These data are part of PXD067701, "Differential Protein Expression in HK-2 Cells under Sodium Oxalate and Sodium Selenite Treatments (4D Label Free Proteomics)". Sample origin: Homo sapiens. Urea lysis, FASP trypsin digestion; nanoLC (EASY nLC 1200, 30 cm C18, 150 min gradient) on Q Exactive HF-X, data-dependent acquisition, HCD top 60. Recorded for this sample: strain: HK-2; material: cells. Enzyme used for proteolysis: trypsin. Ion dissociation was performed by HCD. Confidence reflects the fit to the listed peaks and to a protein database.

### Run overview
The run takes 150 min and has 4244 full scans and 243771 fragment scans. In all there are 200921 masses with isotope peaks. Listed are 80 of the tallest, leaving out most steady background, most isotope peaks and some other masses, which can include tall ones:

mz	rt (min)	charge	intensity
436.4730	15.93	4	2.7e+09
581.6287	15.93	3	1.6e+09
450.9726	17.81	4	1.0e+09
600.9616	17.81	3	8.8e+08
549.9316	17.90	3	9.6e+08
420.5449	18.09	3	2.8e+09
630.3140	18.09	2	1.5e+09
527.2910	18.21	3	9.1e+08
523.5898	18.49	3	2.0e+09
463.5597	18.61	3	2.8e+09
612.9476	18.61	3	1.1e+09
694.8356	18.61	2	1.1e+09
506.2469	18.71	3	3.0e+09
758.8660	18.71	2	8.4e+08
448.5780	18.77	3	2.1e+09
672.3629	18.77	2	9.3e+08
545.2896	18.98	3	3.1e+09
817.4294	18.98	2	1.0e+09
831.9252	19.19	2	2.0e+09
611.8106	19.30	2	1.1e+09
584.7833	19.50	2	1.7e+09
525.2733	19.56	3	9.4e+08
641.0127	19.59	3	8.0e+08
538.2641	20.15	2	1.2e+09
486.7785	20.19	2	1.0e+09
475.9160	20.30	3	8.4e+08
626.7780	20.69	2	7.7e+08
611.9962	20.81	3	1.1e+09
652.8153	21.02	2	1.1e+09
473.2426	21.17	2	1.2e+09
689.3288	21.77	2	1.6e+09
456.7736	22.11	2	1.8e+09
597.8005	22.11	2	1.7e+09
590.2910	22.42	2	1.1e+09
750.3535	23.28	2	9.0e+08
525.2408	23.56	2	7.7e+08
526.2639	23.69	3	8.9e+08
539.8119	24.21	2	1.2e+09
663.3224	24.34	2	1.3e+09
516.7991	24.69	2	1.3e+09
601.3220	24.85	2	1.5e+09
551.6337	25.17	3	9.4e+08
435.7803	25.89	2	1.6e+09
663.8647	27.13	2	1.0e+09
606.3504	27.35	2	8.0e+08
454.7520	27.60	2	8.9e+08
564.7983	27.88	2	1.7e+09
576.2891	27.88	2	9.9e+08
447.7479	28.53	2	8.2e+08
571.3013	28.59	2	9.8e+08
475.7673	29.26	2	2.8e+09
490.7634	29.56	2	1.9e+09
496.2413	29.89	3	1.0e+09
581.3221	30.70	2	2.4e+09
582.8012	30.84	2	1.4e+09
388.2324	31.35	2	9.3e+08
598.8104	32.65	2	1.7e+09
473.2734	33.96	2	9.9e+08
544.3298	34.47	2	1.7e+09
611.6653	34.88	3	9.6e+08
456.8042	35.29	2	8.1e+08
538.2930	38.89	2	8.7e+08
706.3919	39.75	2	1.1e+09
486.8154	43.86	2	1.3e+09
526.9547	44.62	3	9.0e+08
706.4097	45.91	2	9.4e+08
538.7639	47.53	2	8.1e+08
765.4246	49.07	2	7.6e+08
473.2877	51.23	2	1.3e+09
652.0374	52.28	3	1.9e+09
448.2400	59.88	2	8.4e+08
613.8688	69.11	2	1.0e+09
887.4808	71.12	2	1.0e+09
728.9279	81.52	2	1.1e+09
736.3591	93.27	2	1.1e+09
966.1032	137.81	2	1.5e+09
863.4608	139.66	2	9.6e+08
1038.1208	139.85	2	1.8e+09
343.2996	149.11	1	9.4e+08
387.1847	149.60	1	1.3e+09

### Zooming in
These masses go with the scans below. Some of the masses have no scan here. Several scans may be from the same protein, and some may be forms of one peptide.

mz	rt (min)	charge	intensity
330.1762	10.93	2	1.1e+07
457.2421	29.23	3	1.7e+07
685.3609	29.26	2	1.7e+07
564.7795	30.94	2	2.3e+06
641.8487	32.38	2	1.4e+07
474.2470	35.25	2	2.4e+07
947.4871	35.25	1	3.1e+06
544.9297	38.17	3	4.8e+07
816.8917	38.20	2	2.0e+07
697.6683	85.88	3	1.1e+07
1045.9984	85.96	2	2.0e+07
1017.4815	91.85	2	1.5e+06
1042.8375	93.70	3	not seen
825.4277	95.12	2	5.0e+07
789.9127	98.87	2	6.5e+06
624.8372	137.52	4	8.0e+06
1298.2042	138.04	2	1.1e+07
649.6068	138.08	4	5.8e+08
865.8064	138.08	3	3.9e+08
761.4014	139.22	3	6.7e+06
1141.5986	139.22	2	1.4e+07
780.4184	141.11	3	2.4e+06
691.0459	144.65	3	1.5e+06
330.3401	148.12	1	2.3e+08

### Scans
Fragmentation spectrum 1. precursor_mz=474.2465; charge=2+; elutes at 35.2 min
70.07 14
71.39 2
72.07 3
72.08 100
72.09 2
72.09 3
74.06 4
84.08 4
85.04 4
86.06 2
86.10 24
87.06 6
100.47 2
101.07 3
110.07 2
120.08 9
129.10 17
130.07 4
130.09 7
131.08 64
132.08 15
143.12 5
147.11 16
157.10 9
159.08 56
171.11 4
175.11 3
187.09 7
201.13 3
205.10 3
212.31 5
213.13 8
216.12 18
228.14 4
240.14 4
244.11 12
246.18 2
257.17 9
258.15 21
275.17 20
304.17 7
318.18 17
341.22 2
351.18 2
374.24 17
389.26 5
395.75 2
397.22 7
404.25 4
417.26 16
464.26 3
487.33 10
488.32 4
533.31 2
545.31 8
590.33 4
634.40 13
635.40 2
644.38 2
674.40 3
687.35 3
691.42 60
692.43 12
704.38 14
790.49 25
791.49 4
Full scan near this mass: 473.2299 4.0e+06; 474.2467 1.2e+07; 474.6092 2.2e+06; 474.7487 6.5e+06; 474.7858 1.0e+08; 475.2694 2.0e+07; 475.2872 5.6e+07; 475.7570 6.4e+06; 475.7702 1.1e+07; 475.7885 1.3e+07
Best hit: GWNWGTVK
Confidence: 0.85
Source protein: FACT complex subunit SSRP1 (SSRP1, Q08945)
Identified fragments: 72.08 imm. V, 74.06 imm. T, 84.08 imm. K-NH3, 87.06 imm. N, 129.10 y1-H2O, 130.09 y1-NH3, 147.11 y1, 216.12 a2, 240.14 int(GTV-H2O), 244.11 b2, 246.18 y2, 258.15 int(GTV), 404.25 y4, 590.33 y5, 687.35 y6-NH3, 704.38 y6

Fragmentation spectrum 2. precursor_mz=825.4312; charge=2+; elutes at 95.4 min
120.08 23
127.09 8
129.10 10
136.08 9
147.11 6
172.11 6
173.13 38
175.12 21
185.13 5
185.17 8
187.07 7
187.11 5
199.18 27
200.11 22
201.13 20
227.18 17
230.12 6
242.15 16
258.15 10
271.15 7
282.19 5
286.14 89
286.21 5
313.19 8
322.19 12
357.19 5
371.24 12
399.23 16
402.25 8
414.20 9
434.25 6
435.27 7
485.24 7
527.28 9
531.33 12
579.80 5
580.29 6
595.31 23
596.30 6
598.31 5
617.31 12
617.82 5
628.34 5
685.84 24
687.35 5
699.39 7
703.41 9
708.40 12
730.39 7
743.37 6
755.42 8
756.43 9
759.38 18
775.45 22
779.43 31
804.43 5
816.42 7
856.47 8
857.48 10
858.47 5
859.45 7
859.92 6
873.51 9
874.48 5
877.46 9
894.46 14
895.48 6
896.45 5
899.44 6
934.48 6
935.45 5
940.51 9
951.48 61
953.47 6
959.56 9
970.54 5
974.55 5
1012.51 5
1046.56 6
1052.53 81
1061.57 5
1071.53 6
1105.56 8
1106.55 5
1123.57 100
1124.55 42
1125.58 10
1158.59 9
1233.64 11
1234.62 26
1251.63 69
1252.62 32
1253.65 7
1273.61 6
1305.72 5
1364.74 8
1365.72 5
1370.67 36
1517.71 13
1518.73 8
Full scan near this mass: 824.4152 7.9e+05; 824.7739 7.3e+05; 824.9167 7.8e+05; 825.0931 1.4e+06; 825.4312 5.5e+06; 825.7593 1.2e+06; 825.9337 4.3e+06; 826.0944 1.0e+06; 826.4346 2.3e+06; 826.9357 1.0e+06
Best hit: ADVIQATGDAIC[Carbamidomethyl]IFR
Confidence: 0.99
Source protein: FACT complex subunit SSRP1 (SSRP1, Q08945)
Identified fragments: 120.08 imm. F, 175.12 y1, 185.13 int(AI), 187.07 b2, 200.11 int(QA), 230.12 int(ATG), 242.15 int(IQ), 258.15 a3, 286.14 b3, 322.19 y2, 399.23 b4, 435.27 y3, 527.28 b5, 595.31 y4, 617.31 y11-H2O^2, 699.39 b7, 708.40 y5, 779.43 y6, 816.42 prec-H2O^2, 894.46 y7, 951.48 y8, 1052.53 y9, 1105.56 y10-H2O, 1106.55 y10-NH3, 1123.57 y10, 1233.64 y11-H2O, 1234.62 y11-NH3, 1251.63 y11, 1364.74 y12
Probable second peptide in the scan: LIAQAC[Carbamidomethyl]VSIFPDSGHFNVDNIR [z=3] - 227.18 b2, 402.25 y3, 730.39 y6, 1273.61 y11, 1370.67 y12

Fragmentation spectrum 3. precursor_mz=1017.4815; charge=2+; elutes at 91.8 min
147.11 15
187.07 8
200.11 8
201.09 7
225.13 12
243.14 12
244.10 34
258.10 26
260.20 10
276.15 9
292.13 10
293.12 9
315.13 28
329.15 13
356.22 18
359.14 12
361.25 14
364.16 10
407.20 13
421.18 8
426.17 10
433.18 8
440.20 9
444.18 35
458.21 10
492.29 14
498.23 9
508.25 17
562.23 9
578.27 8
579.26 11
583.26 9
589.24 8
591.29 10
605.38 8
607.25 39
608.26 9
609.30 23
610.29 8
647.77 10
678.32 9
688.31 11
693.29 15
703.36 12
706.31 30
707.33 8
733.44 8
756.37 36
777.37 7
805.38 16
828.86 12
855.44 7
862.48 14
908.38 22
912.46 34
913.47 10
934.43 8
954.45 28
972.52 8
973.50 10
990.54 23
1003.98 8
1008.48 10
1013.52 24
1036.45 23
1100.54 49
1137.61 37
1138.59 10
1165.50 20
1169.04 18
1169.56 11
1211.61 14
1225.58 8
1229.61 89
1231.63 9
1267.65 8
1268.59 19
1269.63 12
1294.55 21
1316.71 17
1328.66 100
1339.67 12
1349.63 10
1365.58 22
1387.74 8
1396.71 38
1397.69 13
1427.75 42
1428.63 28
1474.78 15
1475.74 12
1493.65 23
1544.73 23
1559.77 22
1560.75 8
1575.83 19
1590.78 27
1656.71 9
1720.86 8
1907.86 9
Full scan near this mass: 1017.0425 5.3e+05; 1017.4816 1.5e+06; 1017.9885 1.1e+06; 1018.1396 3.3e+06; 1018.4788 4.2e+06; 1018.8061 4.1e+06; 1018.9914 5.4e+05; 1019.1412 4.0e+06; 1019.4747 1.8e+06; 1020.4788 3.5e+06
Best hit: DAGAEYVVESTGVFTTMEK
Confidence: 0.90
Source protein: Glyceraldehyde-3-phosphate dehydrogenase (GAPDH, P04406)
Identified fragments: 147.11 y1, 187.07 b2, 200.11 int(AGA), 244.10 b3, 276.15 y2, 315.13 b4, 329.15 int(AGAE), 407.20 y3, 426.17 b5-H2O, 444.18 b5, 508.25 y4, 589.24 b6-H2O, 591.29 y5-H2O, 607.25 b6, 609.30 y5, 678.32 a7, 688.31 b7-H2O, 706.31 b7, 756.37 y6, 805.38 b8, 855.44 y7, 912.46 y8, 934.43 b9, 1008.48 prec-H2O^2, 1013.52 y9, 1100.54 y10, 1328.66 y12, 1427.75 y13, 1590.78 y14

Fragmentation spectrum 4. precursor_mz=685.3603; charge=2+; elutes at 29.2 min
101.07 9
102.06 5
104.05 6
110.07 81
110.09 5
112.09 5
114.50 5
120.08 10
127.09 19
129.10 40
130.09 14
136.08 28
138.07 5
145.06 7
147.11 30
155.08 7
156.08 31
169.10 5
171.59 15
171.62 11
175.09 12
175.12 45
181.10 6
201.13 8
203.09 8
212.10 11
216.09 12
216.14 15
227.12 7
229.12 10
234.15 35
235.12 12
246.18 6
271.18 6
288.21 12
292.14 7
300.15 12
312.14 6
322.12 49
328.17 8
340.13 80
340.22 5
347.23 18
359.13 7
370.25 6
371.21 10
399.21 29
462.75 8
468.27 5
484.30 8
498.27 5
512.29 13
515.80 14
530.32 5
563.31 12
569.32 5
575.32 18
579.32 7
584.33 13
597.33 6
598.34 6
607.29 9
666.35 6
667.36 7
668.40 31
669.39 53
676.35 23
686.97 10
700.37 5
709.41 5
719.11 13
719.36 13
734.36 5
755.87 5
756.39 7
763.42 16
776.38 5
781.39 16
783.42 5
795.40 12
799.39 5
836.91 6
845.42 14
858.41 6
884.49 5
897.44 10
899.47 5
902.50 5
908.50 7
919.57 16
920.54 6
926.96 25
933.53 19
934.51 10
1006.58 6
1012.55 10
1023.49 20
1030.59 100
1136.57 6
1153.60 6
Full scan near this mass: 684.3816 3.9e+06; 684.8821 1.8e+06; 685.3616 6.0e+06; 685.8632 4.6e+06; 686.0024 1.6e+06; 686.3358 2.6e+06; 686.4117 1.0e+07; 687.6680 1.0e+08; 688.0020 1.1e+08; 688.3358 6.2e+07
Best hit: SDHPGISITDLSK
Confidence: 0.99
Source protein: FACT complex subunit SSRP1 (SSRP1, Q08945)
Identified fragments: 110.07 imm. H, 129.10 y1-H2O, 130.09 y1-NH3, 147.11 y1, 234.15 y2, 312.14 a3, 322.12 b3-H2O, 340.13 b3, 347.23 y3, 515.80 y10^2, 563.31 y5, 575.32 y11-H2O^2, 584.33 y11^2, 607.29 b6, 676.35 prec-H2O^2, 763.42 y7, 933.53 y9, 1023.49 b10, 1030.59 y10, 1136.57 b11

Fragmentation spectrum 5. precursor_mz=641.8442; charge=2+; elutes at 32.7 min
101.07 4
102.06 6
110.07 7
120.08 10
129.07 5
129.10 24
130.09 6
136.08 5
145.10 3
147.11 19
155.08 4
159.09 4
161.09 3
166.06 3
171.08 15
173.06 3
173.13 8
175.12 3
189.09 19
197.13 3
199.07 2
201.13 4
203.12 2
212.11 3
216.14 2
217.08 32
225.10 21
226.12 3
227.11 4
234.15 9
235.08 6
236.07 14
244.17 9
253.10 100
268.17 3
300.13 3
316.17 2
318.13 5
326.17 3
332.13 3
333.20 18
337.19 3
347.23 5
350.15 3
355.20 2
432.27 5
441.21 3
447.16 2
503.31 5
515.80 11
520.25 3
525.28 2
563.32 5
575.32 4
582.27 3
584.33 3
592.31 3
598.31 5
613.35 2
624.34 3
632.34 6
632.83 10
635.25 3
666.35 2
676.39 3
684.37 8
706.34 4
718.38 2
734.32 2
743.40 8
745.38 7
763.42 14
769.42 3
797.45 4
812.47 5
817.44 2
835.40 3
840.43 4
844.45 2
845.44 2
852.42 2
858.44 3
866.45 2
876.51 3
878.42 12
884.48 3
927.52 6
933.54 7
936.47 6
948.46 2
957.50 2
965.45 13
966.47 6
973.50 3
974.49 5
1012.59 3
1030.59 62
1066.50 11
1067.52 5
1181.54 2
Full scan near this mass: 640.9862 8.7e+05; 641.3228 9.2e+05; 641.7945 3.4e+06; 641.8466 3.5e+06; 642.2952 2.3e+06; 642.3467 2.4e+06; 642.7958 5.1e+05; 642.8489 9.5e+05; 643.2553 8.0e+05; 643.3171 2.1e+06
Against scan 4, this peptide measures about 87.03 Da lighter. Recurring here: scan 4's y1, y2, y3, y5, y9, y10, y10^2 and y11^2. Shifted by that mass: that scan's b3 to 253.10 (b2 here), b6 to 520.25 (b5 here), b10 to 936.47 (b9 here), y7 to 676.39 (y6 here).
Best hit: DHPGISITDLSK
Confidence: 0.99
Source protein: FACT complex subunit SSRP1 (SSRP1, Q08945)
Identified fragments: 110.07 imm. H, 129.10 y1-H2O, 130.09 y1-NH3, 147.11 y1, 155.08 int(PG), 173.13 int(IS-CO), 189.09 int(TD-CO), 199.07 int(TD-H2O), 201.13 int(IS), 216.14 y2-H2O, 217.08 int(TD), 225.10 a2, 234.15 y2, 253.10 b2, 268.17 int(PGI), 347.23 y3, 350.15 b3, 355.20 int(PGIS), 515.80 y10^2, 520.25 b5, 525.28 b10^2, 563.32 y5, 575.32 y11-H2O^2, 584.33 y11^2, 632.83 prec-H2O^2, 676.39 y6, 876.51 y8, 933.54 y9, 936.47 b9, 1030.59 y10

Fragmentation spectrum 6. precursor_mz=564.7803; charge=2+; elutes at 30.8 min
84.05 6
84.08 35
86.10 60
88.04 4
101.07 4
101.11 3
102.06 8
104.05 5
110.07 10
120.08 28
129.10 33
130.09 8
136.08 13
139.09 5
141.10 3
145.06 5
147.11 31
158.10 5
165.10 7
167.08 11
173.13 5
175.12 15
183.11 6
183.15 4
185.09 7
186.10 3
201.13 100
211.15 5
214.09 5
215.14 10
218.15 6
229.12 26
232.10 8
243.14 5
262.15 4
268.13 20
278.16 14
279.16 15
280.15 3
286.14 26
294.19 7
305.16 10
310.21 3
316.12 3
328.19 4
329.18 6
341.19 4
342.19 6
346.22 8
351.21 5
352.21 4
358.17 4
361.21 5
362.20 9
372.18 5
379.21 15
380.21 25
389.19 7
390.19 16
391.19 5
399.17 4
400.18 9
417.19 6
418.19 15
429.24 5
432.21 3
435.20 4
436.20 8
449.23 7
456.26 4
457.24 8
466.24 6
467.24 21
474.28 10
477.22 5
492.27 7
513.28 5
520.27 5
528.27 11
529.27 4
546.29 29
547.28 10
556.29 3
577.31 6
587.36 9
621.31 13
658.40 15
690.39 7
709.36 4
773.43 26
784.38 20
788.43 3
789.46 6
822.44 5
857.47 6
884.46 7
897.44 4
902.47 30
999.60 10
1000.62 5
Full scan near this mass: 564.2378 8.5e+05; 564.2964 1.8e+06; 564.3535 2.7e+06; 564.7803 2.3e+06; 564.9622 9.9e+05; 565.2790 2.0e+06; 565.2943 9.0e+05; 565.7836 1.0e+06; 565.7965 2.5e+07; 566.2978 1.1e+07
Best hit: SGSLYEMVSR
Confidence: 0.95
Source protein: FACT complex subunit SSRP1 (SSRP1, Q08945)
Identified fragments: 84.05 imm. E-H2O, 86.10 imm. L/I, 102.06 imm. E, 104.05 imm. M, 136.08 imm. Y, 145.06 b2, 158.10 y1-NH3, 175.12 y1, 214.09 b3-H2O, 232.10 b3, 262.15 y2, 449.23 y7^2, 492.27 y4, 621.31 y5, 784.38 y6

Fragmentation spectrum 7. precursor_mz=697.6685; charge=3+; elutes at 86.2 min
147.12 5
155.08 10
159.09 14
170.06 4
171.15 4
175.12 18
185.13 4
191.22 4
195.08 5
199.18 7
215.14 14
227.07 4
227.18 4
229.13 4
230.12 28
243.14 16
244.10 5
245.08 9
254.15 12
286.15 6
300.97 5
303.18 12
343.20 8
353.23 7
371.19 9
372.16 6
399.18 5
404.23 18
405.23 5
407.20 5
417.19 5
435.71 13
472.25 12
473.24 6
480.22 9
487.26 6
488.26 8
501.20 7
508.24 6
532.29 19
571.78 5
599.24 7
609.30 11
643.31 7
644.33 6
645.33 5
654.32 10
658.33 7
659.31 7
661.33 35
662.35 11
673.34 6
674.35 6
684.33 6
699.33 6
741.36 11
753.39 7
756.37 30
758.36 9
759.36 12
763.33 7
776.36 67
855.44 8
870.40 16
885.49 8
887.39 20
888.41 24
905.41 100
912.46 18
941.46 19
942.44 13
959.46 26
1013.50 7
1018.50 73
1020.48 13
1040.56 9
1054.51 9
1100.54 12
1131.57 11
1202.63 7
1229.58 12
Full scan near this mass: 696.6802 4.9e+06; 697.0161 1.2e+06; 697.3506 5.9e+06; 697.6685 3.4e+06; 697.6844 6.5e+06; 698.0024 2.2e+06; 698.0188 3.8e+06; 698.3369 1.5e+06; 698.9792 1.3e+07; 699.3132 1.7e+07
Compared with scan 3, this peptide measures about 57.04 Da heavier. Shared peaks include that scan's y1, y3, y4, y5, y6, y7, y8 and y10. Moved by the same mass: scan 3's b5 to 501.20 (b6 here), b7 to 763.33 (b8 here).
Best hit: GDAGAEYVVESTGVFTTMEK
Confidence: 0.90
Source protein: Glyceraldehyde-3-phosphate dehydrogenase (GAPDH, P04406)
Identified fragments: 147.12 y1, 244.10 b3, 407.20 y3, 501.20 b6, 508.24 y4, 609.30 y5, 756.37 y6, 763.33 b8, 855.44 y7, 912.46 y8, 1013.50 y9, 1100.54 y10, 1229.58 y11

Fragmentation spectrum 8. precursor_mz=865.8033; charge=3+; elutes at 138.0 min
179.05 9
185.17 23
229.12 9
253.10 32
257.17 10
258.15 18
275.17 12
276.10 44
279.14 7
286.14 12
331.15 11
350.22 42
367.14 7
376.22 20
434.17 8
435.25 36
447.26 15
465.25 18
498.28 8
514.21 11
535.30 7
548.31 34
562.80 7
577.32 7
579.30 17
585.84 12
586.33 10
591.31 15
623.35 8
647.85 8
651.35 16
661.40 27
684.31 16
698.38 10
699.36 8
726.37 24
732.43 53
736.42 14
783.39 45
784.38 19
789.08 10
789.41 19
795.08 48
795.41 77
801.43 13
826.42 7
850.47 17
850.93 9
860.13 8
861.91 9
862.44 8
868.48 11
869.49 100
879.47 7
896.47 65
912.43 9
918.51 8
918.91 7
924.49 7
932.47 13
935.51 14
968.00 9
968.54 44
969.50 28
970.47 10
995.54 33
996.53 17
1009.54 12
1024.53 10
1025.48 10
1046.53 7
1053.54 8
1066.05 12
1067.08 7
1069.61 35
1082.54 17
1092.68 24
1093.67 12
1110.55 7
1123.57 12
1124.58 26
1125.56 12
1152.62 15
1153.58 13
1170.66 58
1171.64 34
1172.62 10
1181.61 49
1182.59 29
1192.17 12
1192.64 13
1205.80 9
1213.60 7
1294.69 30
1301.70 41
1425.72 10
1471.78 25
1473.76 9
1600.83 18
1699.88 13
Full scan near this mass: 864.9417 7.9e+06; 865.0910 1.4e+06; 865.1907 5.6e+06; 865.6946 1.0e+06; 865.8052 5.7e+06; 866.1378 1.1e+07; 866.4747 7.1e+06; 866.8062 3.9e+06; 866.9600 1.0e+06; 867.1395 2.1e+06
Best hit: VIHDNFGIVEGLMTTVHAITATQK
Confidence: 0.99
Source protein: Glyceraldehyde-3-phosphate dehydrogenase (GAPDH, P04406)
Identified fragments: 185.17 a2, 229.12 int(VE), 253.10 int(HD), 258.15 y2-NH3, 275.17 y2, 286.14 int(VEG), 350.22 b3, 367.14 int(HDN), 376.22 y3, 434.17 int(DNFG), 435.25 y8^2, 447.26 y4, 465.25 b4, 498.28 b9^2, 514.21 int(HDNF), 535.30 y10^2, 548.31 y5, 562.80 b10^2, 577.32 y11-NH3^2, 579.30 b5, 585.84 y11^2, 591.31 b11^2, 647.85 b12^2, 651.35 y12^2, 661.40 y6, 726.37 b6, 732.43 y7, 736.42 y14^2, 783.39 b7, 795.08 y22^3, 795.41 y22^3 iso1, 850.47 y16^2, 860.13 prec-NH3^3, 868.48 a8, 869.49 y8, 896.47 b8, 932.47 b17^2, 935.51 y18^2, 968.00 b18^2, 995.54 b9, 1024.53 b19^2, 1066.05 y20^2, 1069.61 y10, 1123.57 y21^2, 1124.58 b10, 1152.62 b22-NH3^2, 1170.66 y11, 1181.61 b11, 1294.69 b12, 1301.70 y12, 1425.72 b13, 1471.78 y14, 1600.83 y15

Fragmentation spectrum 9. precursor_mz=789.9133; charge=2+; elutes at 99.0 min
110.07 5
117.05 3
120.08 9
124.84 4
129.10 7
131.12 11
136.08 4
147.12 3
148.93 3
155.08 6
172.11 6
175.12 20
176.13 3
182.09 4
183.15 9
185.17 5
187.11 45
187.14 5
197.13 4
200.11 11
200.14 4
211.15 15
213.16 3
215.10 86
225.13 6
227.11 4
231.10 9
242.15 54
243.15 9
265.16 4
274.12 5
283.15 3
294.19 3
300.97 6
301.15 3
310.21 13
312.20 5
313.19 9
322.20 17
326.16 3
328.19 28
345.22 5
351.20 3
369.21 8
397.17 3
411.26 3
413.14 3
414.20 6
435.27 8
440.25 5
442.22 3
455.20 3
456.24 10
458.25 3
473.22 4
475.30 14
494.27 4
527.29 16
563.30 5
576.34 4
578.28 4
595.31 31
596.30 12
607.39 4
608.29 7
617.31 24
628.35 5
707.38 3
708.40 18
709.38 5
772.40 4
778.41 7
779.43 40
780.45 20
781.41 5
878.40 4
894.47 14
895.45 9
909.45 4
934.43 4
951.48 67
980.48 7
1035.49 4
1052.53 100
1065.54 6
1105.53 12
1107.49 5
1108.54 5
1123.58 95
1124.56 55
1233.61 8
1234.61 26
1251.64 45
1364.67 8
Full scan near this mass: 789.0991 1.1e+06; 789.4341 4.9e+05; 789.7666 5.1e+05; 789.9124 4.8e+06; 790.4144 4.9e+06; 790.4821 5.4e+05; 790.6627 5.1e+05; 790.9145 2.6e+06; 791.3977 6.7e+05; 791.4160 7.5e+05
Against scan 2, the neutral mass is about 71.04 Da lighter. Recurring here: that scan's y4, y5, y6, y7, y8, y9, y10 and y11. Shifted by that mass: scan 2's b3 to 215.10 (b2 here), b4 to 328.19 (b3 here), b5 to 456.24 (b4 here), b7 to 628.35 (b6 here).
Best hit: DVIQATGDAIC[Carbamidomethyl]IFR
Confidence: 0.99
Source protein: FACT complex subunit SSRP1 (SSRP1, Q08945)
Identified fragments: 120.08 imm. F, 172.11 int(QA-CO), 175.12 y1, 185.17 int(VI-CO), 187.11 a2, 200.11 int(QA), 213.16 int(VI), 215.10 b2, 242.15 int(IQ), 301.15 int(QAT), 313.19 int(IQA), 322.20 y2, 328.19 b3, 435.27 y3, 456.24 b4, 458.25 int(AIC[Carbamidomethyl]I), 527.29 b5, 578.28 y4-NH3, 595.31 y4, 617.31 y11-H2O^2, 628.35 b6, 708.40 y5, 779.43 y6, 781.41 prec-NH3^2, 894.47 y7, 951.48 y8, 1035.49 y9-NH3, 1052.53 y9, 1123.58 y10, 1233.61 y11-H2O, 1234.61 y11-NH3, 1251.64 y11

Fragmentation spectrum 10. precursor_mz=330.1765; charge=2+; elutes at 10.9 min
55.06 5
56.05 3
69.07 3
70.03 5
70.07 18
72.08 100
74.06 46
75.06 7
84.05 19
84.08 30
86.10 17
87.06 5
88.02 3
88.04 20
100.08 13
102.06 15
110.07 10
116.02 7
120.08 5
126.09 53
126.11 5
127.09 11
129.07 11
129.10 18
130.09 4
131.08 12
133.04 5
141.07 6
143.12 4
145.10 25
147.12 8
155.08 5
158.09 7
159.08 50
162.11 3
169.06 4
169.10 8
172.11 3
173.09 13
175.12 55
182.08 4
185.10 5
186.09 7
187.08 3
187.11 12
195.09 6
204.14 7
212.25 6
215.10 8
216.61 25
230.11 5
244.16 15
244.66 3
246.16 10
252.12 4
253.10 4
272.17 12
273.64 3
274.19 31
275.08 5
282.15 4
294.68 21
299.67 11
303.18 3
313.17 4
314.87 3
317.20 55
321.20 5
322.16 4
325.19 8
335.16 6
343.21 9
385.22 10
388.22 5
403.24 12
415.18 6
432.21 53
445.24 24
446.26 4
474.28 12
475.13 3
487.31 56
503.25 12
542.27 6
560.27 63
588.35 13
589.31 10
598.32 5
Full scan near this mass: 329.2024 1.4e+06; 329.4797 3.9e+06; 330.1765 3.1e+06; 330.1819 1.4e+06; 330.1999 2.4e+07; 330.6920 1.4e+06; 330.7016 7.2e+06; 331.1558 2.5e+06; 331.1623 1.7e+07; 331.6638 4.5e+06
Best hit: VDGPSGK
Confidence: 0.65
Source protein: Glyceraldehyde-3-phosphate dehydrogenase (GAPDH, P04406), if the peptide is right
Identified fragments: 70.07 imm. P, 72.08 imm. V, 84.08 imm. K-NH3, 88.04 imm. D, 129.10 y1-H2O, 130.09 y1-NH3, 147.12 y1, 187.11 a2, 204.14 y2, 215.10 b2, 388.22 y4, 445.24 y5, 542.27 y6-H2O, 560.27 y6

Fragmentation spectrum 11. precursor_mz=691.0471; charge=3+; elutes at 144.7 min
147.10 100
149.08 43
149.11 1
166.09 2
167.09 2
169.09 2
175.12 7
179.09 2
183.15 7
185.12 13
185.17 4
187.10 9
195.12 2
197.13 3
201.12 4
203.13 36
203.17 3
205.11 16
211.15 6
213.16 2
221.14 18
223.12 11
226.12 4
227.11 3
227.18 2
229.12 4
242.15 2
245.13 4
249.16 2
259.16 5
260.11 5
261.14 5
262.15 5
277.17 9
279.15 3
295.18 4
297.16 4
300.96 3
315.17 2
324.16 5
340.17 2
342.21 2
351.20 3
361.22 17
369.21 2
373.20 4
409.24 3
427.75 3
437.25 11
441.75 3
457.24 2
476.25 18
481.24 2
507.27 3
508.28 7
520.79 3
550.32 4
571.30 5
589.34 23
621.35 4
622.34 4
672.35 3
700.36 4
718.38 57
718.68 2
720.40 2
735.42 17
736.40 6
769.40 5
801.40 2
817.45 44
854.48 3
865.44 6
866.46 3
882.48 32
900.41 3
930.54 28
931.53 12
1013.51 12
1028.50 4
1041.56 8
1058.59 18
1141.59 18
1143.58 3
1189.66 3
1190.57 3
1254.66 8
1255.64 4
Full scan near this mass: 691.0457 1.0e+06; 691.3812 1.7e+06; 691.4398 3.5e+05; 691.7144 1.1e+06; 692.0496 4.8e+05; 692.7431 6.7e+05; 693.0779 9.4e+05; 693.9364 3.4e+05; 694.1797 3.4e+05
Best hit: LPPEIANFMQLVELDVSR
Confidence: 0.99
Source protein: Leucine-rich repeat-containing protein 1 (LRRC1, Q9BTT6)
Identified fragments: 175.12 y1, 183.15 a2, 185.17 int(LV-CO), 195.12 int(PP), 211.15 b2, 213.16 int(LV), 229.12 int(VE), 242.15 int(QL), 245.13 y2-NH3, 260.11 int(MQ), 262.15 y2, 295.18 y5^2, 324.16 int(PPE), 361.22 y3, 437.25 b4, 476.25 y4, 508.28 int(PPEIA), 520.79 y9-H2O^2, 550.32 b5, 589.34 y5, 672.35 int(PEIANF), 700.36 y6-H2O, 718.38 y6, 735.42 b7, 817.45 y7, 865.44 b8-NH3, 882.48 b8, 930.54 y8, 1013.51 b9, 1041.56 y9-NH3, 1058.59 y9, 1141.59 b10, 1189.66 y10, 1254.66 b11

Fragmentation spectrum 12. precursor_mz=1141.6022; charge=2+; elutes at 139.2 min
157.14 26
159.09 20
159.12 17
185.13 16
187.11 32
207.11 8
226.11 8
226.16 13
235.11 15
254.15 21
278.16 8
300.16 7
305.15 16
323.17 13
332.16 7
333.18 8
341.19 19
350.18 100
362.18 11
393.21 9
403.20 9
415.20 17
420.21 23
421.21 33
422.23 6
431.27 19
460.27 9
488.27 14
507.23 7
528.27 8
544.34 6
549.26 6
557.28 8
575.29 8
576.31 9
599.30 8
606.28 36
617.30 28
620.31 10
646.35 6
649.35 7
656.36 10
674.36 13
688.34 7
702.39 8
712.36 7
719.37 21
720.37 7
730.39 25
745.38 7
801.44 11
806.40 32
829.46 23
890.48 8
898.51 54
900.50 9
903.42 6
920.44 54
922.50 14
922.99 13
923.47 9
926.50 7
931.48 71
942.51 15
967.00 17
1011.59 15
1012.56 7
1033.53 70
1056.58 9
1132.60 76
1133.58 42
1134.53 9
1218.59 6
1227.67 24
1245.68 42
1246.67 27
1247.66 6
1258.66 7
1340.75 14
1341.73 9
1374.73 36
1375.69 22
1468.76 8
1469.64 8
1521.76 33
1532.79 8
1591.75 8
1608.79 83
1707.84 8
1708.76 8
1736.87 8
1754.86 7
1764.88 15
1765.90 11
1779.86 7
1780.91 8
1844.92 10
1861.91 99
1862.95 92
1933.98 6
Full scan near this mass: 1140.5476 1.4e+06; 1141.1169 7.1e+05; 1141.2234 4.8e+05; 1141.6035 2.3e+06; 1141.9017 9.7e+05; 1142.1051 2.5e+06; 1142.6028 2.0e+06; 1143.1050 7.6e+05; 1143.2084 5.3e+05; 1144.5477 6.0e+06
Best hit: DLWLDGNQLSELPQEIGNLK
Confidence: 0.90
Source protein: Leucine-rich repeat-containing protein 1 (LRRC1, Q9BTT6)
Identified fragments: 159.09 imm. W, 415.20 b3, 431.27 y4, 544.34 y5, 656.36 y6-NH3, 801.44 y7, 898.51 y8, 1011.59 y9, 1132.60 prec-H2O^2, 1227.67 y11, 1340.75 y12, 1591.75 b14-H2O, 1736.87 y16-H2O, 1754.86 y16

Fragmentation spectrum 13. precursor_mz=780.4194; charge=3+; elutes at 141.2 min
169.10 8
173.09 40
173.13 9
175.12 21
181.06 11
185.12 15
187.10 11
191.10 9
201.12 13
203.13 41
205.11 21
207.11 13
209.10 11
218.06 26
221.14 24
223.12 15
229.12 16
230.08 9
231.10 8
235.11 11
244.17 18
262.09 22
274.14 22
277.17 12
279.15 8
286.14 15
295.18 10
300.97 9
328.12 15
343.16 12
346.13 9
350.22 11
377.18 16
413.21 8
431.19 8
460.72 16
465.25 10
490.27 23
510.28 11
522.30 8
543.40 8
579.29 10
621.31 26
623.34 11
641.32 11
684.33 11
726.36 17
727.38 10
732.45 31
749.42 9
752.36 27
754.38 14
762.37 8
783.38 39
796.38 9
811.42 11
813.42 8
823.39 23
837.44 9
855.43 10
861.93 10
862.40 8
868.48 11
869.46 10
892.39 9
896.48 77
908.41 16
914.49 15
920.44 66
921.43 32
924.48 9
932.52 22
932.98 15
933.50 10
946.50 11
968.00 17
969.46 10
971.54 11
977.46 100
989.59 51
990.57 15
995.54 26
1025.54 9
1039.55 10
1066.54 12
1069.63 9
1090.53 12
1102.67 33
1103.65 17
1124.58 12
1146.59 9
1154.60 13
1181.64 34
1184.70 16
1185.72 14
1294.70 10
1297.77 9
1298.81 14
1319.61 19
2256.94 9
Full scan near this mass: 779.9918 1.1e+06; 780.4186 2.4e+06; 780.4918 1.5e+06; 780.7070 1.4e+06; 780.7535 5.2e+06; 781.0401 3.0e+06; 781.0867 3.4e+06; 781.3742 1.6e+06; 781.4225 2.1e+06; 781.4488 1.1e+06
Compared with scan 8, this peptide measures about 256.15 Da lighter. The peaks in common include that scan's b5, b6, b7, b8, b9, b10, b12 and b18^2. Shifted by that mass: that scan's y4 to 191.10 (y2 here).
Best hit: VIHDNFGIVEGLMTTVHAITAT
Confidence: 0.99
Source protein: Glyceraldehyde-3-phosphate dehydrogenase (GAPDH, P04406)
Identified fragments: 173.09 y2-H2O, 191.10 y2, 274.14 y3-H2O, 350.22 b3, 465.25 b4, 579.29 b5, 726.36 b6, 783.38 b7, 855.43 b16-NH3^2, 868.48 a8, 896.48 b8, 914.49 y9, 968.00 b18^2, 995.54 b9, 1066.54 b20-NH3^2, 1124.58 b10, 1294.70 b12

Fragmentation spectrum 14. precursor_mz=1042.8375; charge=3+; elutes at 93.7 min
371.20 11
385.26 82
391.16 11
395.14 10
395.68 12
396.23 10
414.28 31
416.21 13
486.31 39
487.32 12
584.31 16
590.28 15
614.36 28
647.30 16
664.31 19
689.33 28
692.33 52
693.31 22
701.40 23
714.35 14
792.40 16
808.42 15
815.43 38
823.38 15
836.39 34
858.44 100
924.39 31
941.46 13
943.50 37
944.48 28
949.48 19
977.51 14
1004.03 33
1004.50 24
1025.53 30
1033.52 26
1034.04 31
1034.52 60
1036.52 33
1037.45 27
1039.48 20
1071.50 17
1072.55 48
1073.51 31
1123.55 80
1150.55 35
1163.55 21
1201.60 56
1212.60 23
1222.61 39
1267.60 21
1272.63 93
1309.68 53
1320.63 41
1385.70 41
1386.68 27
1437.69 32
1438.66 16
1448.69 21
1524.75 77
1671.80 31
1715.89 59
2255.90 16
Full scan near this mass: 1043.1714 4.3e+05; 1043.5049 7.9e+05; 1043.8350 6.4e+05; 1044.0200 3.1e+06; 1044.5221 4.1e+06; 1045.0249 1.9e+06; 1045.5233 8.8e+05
Best hit: YAC[Carbamidomethyl]SPLPSYLEGSGC[Carbamidomethyl]VIAEEQNSQTPLR
Confidence: 0.90
Source protein: Nuclear pore complex protein Nup98-Nup96 (NUP98, P52948)
Identified fragments: 385.26 y3, 395.14 b3, 486.31 y4, 590.28 int(PSYLE), 614.36 y5, 701.40 y6, 815.43 y7, 943.50 y8, 1039.48 b9, 1072.55 y9, 1201.60 y10, 1272.63 y11, 1385.70 y12, 1437.69 y26-H2O^2

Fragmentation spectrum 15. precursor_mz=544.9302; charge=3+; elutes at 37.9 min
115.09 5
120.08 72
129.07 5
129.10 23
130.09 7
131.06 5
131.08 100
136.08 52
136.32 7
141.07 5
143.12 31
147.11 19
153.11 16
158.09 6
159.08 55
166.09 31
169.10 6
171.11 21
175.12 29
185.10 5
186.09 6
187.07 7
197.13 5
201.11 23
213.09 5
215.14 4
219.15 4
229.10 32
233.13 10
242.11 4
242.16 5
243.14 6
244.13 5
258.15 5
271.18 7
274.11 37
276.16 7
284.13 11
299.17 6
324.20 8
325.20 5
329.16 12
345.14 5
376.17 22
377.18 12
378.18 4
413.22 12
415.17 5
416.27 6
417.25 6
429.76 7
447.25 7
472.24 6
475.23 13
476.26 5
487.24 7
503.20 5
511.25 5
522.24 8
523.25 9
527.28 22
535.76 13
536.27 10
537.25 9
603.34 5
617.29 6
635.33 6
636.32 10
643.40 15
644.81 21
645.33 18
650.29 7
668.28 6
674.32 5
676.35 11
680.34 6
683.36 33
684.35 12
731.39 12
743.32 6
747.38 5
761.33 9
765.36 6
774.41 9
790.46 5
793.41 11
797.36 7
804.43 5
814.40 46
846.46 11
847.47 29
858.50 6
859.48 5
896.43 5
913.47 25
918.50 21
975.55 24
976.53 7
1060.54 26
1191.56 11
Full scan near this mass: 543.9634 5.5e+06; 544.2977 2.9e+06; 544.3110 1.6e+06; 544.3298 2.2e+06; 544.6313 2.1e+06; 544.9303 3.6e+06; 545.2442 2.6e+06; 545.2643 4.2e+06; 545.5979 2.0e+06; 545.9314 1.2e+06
Best hit: SADAPMFVMGVNHEK
Confidence: 0.99
Source protein: Glyceraldehyde-3-phosphate dehydrogenase (GAPDH, P04406)
Identified fragments: 120.08 imm. F, 129.10 y1-H2O, 130.09 y1-NH3, 131.08 a2, 141.07 b2-H2O, 147.11 y1, 159.08 b2, 274.11 b3, 276.16 y2, 284.13 int(DAP), 345.14 b4, 376.17 int(PMF), 413.22 y3, 415.17 int(DAPM), 644.81 y11^2, 680.34 y12^2, 683.36 y6, 797.36 y7-NH3, 814.40 y7, 896.43 y8-NH3, 913.47 y8, 1060.54 y9, 1191.56 y10

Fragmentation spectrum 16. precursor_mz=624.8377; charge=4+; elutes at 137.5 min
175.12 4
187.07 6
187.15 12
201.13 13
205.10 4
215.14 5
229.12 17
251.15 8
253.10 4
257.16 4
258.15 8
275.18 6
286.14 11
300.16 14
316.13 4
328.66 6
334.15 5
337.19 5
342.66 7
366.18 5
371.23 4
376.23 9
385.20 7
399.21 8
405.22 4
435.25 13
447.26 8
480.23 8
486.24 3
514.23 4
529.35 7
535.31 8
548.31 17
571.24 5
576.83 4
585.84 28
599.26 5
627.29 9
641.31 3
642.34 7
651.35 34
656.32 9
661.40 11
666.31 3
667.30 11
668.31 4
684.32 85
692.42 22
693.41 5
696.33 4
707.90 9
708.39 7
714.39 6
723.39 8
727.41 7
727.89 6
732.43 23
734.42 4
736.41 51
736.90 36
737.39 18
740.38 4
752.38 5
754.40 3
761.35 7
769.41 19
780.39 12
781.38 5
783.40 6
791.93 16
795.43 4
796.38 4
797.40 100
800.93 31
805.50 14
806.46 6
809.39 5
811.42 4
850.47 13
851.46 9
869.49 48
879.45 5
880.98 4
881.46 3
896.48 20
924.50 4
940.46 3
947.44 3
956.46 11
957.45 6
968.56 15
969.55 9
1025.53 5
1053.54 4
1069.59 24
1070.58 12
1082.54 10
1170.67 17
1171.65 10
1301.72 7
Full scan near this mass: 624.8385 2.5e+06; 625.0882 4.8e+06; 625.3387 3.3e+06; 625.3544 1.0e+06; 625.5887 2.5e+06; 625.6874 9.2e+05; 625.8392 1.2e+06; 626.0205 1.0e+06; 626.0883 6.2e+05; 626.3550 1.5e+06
Relative to scan 8, this peptide measures about 99.07 Da lighter. The peaks in common include that scan's y10, y10^2, y11, y11^2, y12, y12^2, y14^2 and y16^2. Moved by the same mass: scan 8's b3 to 251.15 (b2 here), b4 to 366.18 (b3 here), b5 to 480.23 (b4 here), b6 to 627.29 (b5 here), b7 to 684.32 (b6 here).
Best hit: IHDNFGIVEGLMTTVHAITATQK
Confidence: 0.99
Source protein: Glyceraldehyde-3-phosphate dehydrogenase (GAPDH, P04406)
Identified fragments: 187.07 int(EG), 187.15 int(IT-CO), 201.13 int(TV), 215.14 int(IT), 251.15 b2, 253.10 int(HD), 257.16 y2-H2O, 258.15 y2-NH3, 275.18 y2, 286.14 int(VEG), 300.16 int(EGL), 334.15 b6-NH3^2, 342.66 b6^2, 366.18 b3, 376.23 y3, 399.21 b7^2, 435.25 y8^2, 447.26 y4, 480.23 b4, 535.31 y10^2, 548.31 y5, 576.83 y11-H2O^2, 585.84 y11^2, 627.29 b5, 642.34 y12-H2O^2, 651.35 y12^2, 656.32 a6, 661.40 y6, 666.31 b6-H2O, 667.30 b6-NH3, 684.32 b6, 707.90 y13^2, 727.41 y14-H2O^2, 727.89 y14-NH3^2, 732.43 y7, 736.41 y14^2, 769.41 a7, 780.39 b7-NH3, 791.93 y15-H2O^2, 797.40 b7, 800.93 y15^2, 850.47 y16^2, 869.49 y8, 879.45 b8-NH3, 896.48 b8, 968.56 y9, 1025.53 b19^2, 1069.59 y10, 1082.54 b10, 1170.67 y11, 1301.72 y12

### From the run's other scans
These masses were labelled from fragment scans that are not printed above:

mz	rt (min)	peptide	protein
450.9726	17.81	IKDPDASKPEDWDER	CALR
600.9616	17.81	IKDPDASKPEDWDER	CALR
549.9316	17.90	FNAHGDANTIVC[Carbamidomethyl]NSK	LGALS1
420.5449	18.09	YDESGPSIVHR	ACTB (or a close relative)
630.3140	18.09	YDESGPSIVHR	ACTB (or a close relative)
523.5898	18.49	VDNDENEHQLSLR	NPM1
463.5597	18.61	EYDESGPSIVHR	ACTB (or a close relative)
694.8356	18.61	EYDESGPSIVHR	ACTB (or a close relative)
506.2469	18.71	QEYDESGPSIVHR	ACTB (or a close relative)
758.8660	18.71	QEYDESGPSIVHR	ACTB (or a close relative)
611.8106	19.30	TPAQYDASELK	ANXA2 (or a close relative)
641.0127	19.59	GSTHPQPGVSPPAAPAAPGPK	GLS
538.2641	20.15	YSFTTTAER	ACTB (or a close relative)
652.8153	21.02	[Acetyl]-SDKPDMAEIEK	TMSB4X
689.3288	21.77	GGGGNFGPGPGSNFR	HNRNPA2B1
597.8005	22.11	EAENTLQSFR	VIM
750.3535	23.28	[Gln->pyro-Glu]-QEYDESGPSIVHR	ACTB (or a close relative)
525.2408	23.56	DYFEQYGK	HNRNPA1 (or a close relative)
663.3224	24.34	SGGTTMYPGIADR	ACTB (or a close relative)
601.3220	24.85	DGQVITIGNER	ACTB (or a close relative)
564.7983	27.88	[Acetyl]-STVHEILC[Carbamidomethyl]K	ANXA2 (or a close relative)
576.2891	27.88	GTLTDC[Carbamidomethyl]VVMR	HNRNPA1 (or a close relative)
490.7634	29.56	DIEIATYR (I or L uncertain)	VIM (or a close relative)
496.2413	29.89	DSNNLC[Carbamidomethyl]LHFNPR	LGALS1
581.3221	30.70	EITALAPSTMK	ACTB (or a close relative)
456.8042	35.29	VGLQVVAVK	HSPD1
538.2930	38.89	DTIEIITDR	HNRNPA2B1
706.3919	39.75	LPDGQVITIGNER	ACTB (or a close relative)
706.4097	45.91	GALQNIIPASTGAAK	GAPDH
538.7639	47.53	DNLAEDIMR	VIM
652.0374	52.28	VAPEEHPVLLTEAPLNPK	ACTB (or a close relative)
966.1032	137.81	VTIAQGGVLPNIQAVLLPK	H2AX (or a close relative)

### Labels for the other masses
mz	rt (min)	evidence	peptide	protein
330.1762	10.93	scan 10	VDGPSGK (uncertain)	GAPDH, if the peptide is right
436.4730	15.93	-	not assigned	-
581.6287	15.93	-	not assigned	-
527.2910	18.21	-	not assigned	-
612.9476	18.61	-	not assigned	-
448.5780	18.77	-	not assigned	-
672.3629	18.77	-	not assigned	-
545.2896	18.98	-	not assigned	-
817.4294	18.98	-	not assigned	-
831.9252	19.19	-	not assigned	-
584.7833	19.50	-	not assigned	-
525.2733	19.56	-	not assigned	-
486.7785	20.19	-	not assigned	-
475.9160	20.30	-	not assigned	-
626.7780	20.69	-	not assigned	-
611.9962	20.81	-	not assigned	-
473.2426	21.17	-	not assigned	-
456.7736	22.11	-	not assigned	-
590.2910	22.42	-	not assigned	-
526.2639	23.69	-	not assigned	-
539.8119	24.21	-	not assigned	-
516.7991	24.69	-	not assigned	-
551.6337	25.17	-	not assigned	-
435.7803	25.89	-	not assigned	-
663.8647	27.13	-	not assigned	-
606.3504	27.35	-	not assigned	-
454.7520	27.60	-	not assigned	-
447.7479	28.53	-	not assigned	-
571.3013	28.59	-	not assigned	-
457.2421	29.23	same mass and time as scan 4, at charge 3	SDHPGISITDLSK	SSRP1
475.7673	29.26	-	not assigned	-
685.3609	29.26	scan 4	SDHPGISITDLSK	SSRP1
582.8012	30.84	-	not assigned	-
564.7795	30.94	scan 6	SGSLYEMVSR	SSRP1
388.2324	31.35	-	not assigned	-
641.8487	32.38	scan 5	DHPGISITDLSK	SSRP1
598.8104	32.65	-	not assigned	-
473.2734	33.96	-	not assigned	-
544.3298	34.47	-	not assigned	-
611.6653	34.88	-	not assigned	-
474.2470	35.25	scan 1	GWNWGTVK	SSRP1
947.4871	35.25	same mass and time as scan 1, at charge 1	GWNWGTVK	SSRP1
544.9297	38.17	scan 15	SADAPMFVMGVNHEK	GAPDH
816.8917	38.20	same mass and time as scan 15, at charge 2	SADAPMFVMGVNHEK	GAPDH
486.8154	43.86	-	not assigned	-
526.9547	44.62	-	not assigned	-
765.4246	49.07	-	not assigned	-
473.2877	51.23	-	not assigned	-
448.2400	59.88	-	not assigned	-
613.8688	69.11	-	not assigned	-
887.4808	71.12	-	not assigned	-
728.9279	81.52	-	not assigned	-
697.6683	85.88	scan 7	GDAGAEYVVESTGVFTTMEK	GAPDH
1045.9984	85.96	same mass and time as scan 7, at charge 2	GDAGAEYVVESTGVFTTMEK	GAPDH
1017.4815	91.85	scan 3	DAGAEYVVESTGVFTTMEK	GAPDH
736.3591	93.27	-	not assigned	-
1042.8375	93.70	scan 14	YAC[Carbamidomethyl]SPLPSYLEGSGC[Carbamidomethyl]VIAEEQNSQTPLR	NUP98
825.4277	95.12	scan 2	ADVIQATGDAIC[Carbamidomethyl]IFR	SSRP1
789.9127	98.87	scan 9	DVIQATGDAIC[Carbamidomethyl]IFR	SSRP1
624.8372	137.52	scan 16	IHDNFGIVEGLMTTVHAITATQK	GAPDH
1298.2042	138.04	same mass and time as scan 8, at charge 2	VIHDNFGIVEGLMTTVHAITATQK	GAPDH
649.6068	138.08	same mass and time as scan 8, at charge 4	VIHDNFGIVEGLMTTVHAITATQK	GAPDH
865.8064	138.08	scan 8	VIHDNFGIVEGLMTTVHAITATQK	GAPDH
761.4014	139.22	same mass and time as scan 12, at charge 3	DLWLDGNQLSELPQEIGNLK	LRRC1
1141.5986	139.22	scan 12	DLWLDGNQLSELPQEIGNLK	LRRC1
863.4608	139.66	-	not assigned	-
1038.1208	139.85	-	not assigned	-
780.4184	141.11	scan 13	VIHDNFGIVEGLMTTVHAITAT	GAPDH
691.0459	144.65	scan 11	LPPEIANFMQLVELDVSR	LRRC1
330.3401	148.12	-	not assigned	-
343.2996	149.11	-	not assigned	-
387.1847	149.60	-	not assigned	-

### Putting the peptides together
- Scans 1, 2, 4, 5, 6 and 9: 6 peptides of FACT complex subunit SSRP1 (SSRP1, Q08945). These scans cover residues 106-113, 189-203, 307-316 and 567-579 of its 709 residues.
- Scans 3, 7, 8, 13, 15 and 16: 6 peptides of Glyceraldehyde-3-phosphate dehydrogenase (GAPDH, P04406). These scans cover residues 88-107, 125-139 and 163-186 of its 335 residues. Scan 10 may belong here too.
- Scans 11 and 12: 2 peptides of Leucine-rich repeat-containing protein 1 (LRRC1, Q9BTT6). These scans cover residues 74-91 and 201-220 of its 524 residues.